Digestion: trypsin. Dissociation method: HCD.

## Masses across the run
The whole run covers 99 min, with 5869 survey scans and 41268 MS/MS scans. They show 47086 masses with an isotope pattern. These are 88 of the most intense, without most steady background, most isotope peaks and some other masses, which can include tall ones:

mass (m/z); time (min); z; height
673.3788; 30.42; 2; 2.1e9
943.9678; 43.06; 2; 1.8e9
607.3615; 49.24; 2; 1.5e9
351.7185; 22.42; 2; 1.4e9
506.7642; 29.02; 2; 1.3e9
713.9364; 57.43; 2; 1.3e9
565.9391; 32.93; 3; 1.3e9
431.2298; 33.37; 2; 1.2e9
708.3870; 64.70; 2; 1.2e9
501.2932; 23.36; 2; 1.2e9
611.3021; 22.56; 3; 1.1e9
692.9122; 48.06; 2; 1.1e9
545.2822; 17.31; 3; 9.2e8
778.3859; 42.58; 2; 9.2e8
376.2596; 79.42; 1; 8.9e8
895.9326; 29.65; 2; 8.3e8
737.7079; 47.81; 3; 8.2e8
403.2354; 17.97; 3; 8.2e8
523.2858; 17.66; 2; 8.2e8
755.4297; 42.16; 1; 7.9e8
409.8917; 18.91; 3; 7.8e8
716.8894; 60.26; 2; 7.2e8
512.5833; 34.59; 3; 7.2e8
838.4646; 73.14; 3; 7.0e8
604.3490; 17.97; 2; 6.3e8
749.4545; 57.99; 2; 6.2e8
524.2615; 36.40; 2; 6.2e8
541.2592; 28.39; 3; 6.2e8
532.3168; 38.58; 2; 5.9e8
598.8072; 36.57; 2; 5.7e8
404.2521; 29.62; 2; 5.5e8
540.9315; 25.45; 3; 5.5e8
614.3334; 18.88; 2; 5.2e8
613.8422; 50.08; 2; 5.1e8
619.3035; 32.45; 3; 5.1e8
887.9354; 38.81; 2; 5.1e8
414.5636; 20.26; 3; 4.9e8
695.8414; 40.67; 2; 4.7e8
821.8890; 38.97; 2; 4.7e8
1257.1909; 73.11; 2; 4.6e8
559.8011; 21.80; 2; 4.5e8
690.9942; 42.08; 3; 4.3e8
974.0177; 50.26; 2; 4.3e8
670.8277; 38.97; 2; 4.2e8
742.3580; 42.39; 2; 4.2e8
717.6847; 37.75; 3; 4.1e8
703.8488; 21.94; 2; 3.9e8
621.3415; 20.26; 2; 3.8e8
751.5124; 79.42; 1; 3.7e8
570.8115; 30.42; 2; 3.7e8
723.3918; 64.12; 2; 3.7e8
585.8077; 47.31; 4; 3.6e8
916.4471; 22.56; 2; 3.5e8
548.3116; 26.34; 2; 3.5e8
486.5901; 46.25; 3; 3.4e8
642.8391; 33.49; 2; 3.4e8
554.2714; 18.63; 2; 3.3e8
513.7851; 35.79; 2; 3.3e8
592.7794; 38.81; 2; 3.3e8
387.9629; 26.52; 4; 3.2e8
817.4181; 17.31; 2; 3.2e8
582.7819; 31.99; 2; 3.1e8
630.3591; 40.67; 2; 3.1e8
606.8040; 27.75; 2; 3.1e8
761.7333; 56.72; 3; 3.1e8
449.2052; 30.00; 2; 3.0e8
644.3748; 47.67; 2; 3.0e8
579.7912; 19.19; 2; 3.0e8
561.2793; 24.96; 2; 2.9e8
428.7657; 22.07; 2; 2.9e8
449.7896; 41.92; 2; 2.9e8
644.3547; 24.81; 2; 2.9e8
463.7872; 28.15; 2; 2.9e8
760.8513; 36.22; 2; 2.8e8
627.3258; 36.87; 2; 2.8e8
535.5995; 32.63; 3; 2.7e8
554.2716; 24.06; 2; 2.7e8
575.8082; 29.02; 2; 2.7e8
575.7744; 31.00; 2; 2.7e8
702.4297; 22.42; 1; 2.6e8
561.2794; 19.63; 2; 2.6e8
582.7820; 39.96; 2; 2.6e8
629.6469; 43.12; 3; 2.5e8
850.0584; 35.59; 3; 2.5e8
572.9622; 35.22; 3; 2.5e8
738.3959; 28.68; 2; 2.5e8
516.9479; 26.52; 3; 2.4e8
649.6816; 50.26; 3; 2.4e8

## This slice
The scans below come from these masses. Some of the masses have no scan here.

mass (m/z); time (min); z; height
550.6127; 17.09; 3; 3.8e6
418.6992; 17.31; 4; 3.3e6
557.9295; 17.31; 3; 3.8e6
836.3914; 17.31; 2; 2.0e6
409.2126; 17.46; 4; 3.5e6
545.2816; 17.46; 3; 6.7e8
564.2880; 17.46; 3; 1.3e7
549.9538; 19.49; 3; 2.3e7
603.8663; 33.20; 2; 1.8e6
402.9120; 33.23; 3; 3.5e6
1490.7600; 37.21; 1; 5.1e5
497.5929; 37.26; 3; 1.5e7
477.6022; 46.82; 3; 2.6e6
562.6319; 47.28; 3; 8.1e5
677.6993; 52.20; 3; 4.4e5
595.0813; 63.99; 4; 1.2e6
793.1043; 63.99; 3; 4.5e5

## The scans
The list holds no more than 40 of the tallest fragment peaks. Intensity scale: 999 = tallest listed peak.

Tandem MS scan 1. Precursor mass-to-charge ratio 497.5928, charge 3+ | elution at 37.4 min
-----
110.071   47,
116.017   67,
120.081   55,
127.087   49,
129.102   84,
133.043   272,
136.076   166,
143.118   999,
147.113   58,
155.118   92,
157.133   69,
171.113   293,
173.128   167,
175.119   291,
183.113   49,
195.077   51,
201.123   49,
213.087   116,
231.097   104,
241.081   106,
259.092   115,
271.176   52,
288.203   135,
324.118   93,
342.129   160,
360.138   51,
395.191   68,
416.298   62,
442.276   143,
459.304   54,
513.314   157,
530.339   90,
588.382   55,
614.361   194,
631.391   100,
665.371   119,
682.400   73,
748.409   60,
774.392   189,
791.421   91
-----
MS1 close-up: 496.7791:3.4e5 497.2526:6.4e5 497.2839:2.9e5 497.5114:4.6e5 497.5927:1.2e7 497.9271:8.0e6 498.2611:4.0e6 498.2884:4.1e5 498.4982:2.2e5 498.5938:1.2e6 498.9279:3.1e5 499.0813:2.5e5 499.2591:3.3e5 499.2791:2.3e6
Assigned peaks: y1+ 175.119 | C(cam) immonium 133.043 | y2+ 288.203 | y3+ 416.298 | y6+ 748.409 | y5+ 588.382 | y2-NH3+ 271.176
Ranked matches:
- NGLEETVC[Carbamidomethyl]TAKLR	strong

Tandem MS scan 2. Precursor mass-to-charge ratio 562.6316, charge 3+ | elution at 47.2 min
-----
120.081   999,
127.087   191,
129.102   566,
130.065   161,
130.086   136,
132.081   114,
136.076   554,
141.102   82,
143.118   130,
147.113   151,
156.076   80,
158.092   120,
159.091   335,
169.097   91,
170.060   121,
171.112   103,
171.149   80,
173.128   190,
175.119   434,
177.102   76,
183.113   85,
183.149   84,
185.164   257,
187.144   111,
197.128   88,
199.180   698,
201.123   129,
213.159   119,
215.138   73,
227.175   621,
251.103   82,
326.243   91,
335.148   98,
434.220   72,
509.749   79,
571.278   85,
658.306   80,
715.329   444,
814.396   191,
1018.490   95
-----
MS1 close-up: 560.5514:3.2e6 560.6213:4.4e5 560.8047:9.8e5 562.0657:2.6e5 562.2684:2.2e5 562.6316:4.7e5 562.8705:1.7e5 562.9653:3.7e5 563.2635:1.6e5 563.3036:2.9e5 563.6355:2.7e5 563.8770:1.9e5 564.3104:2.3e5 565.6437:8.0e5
Assigned peaks: F immonium 120.081 | a2+ 199.180 | b2+ 227.175 | y6+ 715.329 | y1+ 175.119 | int LV-CO 185.164 | y7+ 814.396 | int LG-CO 143.118 | y1-NH3+ 158.092 | int LV 213.159 | int LG 171.112 | y2+ 335.148 | y9+ 1018.490 | b3+ 326.243 | y4+ 571.278 | y5+ 658.306 | y9++ 509.749 | y3+ 434.220
Ranked matches:
- LLVLGGN[Deamidated]GFVGSHVC[Carbamidomethyl]R	strong

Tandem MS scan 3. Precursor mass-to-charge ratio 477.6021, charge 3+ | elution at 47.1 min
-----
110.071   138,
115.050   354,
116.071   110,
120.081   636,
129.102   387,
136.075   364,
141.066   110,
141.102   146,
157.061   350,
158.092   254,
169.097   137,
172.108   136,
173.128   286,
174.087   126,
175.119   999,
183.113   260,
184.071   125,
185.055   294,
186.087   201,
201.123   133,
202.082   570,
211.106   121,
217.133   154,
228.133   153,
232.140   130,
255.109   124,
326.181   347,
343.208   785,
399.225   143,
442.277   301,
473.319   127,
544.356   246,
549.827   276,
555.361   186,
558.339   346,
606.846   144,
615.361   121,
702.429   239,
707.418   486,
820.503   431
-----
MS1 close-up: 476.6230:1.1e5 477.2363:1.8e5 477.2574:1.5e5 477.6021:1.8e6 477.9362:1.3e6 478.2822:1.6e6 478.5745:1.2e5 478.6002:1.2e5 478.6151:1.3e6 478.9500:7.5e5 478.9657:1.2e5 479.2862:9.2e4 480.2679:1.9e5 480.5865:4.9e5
Assigned peaks: -
Ranked matches: not identified

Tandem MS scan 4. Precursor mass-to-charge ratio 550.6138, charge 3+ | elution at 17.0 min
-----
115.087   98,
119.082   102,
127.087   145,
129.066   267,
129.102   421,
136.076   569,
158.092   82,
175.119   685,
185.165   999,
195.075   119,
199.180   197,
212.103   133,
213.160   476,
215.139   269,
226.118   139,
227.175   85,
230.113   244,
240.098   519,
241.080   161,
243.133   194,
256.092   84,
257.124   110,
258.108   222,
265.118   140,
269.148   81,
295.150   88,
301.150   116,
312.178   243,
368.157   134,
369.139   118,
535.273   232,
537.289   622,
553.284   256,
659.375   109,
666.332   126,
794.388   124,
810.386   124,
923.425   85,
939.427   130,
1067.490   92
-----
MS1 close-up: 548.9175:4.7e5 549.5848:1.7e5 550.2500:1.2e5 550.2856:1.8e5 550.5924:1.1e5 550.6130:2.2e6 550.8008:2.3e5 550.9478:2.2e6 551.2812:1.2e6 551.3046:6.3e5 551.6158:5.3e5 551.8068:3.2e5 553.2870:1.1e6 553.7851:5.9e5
Assigned peaks: -
Ranked matches: unassigned

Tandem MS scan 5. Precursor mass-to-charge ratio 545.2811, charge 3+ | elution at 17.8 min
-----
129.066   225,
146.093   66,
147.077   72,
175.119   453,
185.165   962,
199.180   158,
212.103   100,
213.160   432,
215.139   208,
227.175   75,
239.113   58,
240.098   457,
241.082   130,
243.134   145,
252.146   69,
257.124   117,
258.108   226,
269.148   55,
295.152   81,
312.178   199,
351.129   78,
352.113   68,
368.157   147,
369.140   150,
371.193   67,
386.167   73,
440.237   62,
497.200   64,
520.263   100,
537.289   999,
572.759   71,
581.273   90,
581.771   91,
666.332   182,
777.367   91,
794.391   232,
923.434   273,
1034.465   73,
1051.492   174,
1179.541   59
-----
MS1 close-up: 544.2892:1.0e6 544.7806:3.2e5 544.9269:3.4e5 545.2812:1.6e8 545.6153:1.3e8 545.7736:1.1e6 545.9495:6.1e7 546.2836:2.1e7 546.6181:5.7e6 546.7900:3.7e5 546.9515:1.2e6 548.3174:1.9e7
Assigned peaks: y4+ 537.289 | a2+ 185.165 | int EQ-H2O 240.098 | y1+ 175.119 | b2+ 213.160 | y7+ 923.434 | y6+ 794.391 | int EQ 258.108 | int LE-CO 215.139 | y2+ 312.178 | y5+ 666.332 | y8+ 1051.492 | int LL-CO 199.180 | int EQQ-H2O 368.157 | int LE 243.134 | int QQ 257.124 | y4-NH3+ 520.263 | y6-NH3+ 777.367 | y9-NH3++ 581.771 | y9-H2O++ 581.273 | y2-NH3+ 295.152 | int LL 227.175 | int EQQ 386.167 | y8-NH3+ 1034.465 | int LEQ 371.193 | y3+ 440.237 | y9+ 1179.541 | y4++ 269.148
Ranked matches:
- VLLEQQEQEPQHR	very strong

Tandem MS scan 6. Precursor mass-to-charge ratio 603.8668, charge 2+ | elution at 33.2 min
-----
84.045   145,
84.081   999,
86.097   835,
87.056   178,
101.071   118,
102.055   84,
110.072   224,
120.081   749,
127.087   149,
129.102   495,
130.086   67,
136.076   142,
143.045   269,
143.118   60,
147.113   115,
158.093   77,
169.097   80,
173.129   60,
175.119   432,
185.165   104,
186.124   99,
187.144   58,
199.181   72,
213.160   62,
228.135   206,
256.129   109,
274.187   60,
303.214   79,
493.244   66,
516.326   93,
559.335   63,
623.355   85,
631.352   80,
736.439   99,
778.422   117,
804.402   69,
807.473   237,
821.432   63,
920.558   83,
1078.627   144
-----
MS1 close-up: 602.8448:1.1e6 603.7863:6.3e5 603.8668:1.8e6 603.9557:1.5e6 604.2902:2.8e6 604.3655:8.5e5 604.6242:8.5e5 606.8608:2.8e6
Assigned peaks: K-NH3 immonium 84.081 | L/I immonium 86.097 | y1+ 175.119 | y7+ 807.473 | y10+ 1078.627 | Y immonium 136.076 | y6+ 736.439 | b2+ 186.124 | y5+ 623.355 | y8+ 920.558 | b2-NH3+ 169.097 | y1-NH3+ 158.093
Ranked matches:
- KGTIALATYLR	very strong

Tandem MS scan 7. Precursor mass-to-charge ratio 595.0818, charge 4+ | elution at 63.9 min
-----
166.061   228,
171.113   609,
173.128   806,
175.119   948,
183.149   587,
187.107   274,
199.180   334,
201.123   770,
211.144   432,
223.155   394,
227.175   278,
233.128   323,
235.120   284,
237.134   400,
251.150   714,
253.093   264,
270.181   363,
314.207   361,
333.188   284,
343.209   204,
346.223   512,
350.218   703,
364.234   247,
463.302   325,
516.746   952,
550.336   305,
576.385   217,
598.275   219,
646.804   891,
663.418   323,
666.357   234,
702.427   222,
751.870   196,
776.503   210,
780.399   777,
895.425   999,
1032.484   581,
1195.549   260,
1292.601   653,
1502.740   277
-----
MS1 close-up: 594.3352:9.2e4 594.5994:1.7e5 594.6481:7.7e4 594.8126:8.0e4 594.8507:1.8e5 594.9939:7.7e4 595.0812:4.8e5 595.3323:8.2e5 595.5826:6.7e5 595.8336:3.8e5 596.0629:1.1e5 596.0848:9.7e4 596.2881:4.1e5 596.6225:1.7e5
Assigned peaks: y8+ 895.425 | y9++ 516.746 | y1+ 175.119 | y11++ 646.804 | int SL-CO 173.128 | y7+ 780.399 | int SL 201.123 | int HL 251.150 | int LVH 350.218 | y11+ 1292.601 | int VA 171.113 | int LP-CO 183.149 | y9+ 1032.484 | int LP 211.144 | int VH 237.134 | int HL-CO 223.155 | int SLL 314.207 | int LL-CO 199.180 | int LLVH 463.302 | y3+ 333.188 | int LL 227.175 | y13+ 1502.740 | b2+ 187.107 | int HD 253.093 | y10+ 1195.549 | int HLL 364.234 | y6+ 666.357 | y10++ 598.275 | y13++ 751.870
Ranked matches:
- VSLLVHLLPLPYHDNSFVASR	very strong

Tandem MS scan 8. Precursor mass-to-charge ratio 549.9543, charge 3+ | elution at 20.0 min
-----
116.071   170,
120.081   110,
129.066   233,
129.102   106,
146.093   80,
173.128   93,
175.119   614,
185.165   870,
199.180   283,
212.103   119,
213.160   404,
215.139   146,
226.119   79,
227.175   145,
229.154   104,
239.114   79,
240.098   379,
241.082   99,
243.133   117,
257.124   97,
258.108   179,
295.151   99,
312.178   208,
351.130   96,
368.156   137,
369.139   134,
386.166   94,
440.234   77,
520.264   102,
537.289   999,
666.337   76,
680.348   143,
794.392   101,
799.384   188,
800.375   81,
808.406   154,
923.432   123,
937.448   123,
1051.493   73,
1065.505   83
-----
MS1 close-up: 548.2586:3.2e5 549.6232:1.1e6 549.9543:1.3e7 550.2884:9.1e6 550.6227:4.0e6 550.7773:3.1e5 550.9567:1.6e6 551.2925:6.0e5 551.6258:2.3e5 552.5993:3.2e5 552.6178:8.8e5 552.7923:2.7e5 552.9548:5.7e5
Against scan 5, this peptide measures about 14.02 Da heavier. Shared peaks include scan 5's b2+, y1+, y2+, y3+ and y4+. Shifted by that mass: scan 5's y5+ to 680.348, y6+ to 808.406, y7+ to 937.448, y8+ to 1065.505.
Assigned peaks: y4+ 537.289 | a2+ 185.165 | y1+ 175.119 | b2+ 213.160 | int EQ-H2O 240.098 | int LL-CO 199.180 | y2+ 312.178 | int EQ 258.108 | y6+ 808.406 | int LE-CO 215.139 | int LL 227.175 | y5+ 680.348 | int EQQ-H2O 368.156 | y7+ 937.448 | int LE 243.133 | y4-NH3+ 520.264 | y2-NH3+ 295.151 | int QQ 257.124 | int EQQ 386.166 | y8+ 1065.505 | int PQ 226.119 | y3+ 440.234
Ranked matches:
- VLLEQQEQE[Methyl]PQHR	moderate
- VLLE[Methyl]QQEQEPQHR	very weak
- VLLEQQE[Methyl]QEPQHR	very weak

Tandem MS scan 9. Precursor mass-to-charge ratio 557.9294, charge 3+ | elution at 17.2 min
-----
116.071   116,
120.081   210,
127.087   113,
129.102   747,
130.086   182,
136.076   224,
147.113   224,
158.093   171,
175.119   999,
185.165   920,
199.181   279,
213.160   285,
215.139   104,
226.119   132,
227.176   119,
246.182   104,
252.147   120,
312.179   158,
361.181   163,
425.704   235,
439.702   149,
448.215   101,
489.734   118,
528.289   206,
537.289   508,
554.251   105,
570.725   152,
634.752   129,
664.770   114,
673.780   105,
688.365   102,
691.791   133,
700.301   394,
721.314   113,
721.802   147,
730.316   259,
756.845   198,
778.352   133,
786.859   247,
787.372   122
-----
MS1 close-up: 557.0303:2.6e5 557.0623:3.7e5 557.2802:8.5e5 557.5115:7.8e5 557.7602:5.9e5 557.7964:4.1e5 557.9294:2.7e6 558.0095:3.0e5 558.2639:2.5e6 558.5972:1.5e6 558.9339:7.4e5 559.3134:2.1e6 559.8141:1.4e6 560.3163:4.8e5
Compared with scan 5, this peptide measures about 37.94 Da heavier. Recurring here: scan 5's b2+, y1+, y2+ and y4+.
Assigned peaks: y1+ 175.119 | a2+ 185.165 | y4+ 537.289 | b2+ 213.160 | int LL-CO 199.181 | y11++ 730.316 | y12++ 786.859 | y1-NH3+ 158.093 | y2+ 312.179 | y11-NH3++ 721.802 | y12-NH3++ 778.352 | int PQ 226.119 | int LL 227.176 | y10-H2O++ 664.770 | y11-H2O++ 721.314 | y10++ 673.780
Ranked matches:
- VLLEQQEQEPQHR with a calcium ion in place of two protons (+37.947 Da) (unlocalised)	strong

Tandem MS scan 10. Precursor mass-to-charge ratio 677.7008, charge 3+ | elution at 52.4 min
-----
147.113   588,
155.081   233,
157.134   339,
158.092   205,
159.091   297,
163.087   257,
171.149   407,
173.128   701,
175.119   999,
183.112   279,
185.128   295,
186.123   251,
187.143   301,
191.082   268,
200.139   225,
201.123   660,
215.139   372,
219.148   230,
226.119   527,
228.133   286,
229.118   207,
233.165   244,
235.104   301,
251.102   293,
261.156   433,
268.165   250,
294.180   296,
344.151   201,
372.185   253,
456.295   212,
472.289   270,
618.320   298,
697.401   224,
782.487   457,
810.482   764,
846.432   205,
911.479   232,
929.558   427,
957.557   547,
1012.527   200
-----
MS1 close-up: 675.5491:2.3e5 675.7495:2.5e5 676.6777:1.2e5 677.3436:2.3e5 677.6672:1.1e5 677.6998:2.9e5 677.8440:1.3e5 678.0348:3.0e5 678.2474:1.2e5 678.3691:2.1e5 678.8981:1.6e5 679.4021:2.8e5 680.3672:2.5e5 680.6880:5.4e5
Assigned peaks: b8+ 810.482 | a2+ 173.128 | b2+ 201.123 | y1+ 147.113 | b9+ 957.557 | a8+ 782.487 | y2+ 261.156 | a9+ 929.558 | y5+ 618.320 | b2-H2O+ 183.112 | y3-NH3+ 372.185 | b7+ 697.401 | b4+ 456.295 | y7+ 846.432
Ranked matches:
- SLVRPGSLFVEDLTQQNK	very strong

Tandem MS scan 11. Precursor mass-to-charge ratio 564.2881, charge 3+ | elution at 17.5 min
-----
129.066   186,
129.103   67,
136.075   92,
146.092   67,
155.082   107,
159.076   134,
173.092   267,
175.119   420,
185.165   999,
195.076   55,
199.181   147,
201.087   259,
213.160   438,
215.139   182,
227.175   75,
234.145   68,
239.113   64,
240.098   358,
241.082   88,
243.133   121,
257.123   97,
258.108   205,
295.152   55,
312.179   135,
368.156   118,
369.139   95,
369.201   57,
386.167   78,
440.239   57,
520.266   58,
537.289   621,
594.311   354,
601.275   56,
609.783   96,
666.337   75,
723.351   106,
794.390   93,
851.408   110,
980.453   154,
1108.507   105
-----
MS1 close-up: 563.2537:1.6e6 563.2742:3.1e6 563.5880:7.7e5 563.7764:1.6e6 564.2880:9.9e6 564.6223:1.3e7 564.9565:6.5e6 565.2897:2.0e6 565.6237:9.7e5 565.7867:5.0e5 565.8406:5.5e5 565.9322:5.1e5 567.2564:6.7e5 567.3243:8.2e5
Assigned peaks: a2+ 185.165 | y4+ 537.289 | b2+ 213.160 | y1+ 175.119 | int EQ-H2O 240.098 | int EQ 258.108 | int LE-CO 215.139 | y7+ 980.453 | int LL-CO 199.181 | y2+ 312.179 | int LE 243.133 | int EQQ-H2O 368.156 | y6+ 851.408 | y5+ 723.351 | y8+ 1108.507 | int QQ 257.123 | y9-H2O++ 609.783 | int EQQ 386.167 | int LL 227.175 | y4-NH3+ 520.266 | y3+ 440.239 | y2-NH3+ 295.152
Ranked matches:
- VLLEQQEQE[Carbamidomethyl]PQHR	weak
- VLLEQQE[Carbamidomethyl]QEPQHR	very weak

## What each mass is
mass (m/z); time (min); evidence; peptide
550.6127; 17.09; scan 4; unassigned
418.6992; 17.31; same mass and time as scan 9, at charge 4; VLLEQQEQEPQHR with a calcium ion in place of two protons (+37.947 Da) (unlocalised)
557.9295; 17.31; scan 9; VLLEQQEQEPQHR and a calcium ion in place of two protons (+37.947 Da), position not fixed by the fragments
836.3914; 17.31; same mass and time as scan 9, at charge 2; VLLEQQEQEPQHR + a calcium ion in place of two protons (+37.947 Da) (site open)
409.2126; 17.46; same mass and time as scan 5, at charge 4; VLLEQQEQEPQHR
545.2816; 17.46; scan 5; VLLEQQEQEPQHR
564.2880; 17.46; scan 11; VLLEQQEQE[Carbamidomethyl]PQHR (only a guess)
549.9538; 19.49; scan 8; VLLEQQEQE[Methyl]PQHR (site uncertain)
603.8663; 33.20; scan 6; KGTIALATYLR
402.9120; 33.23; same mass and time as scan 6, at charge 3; KGTIALATYLR
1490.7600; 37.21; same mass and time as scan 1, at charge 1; NGLEETVC[Carbamidomethyl]TAKLR
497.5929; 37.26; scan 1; NGLEETVC[Carbamidomethyl]TAKLR
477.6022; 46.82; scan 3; unassigned
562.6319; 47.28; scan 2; LLVLGGN[Deamidated]GFVGSHVC[Carbamidomethyl]R
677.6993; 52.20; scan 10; SLVRPGSLFVEDLTQQNK
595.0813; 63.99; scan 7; VSLLVHLLPLPYHDNSFVASR
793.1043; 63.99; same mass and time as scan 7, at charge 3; VSLLVHLLPLPYHDNSFVASR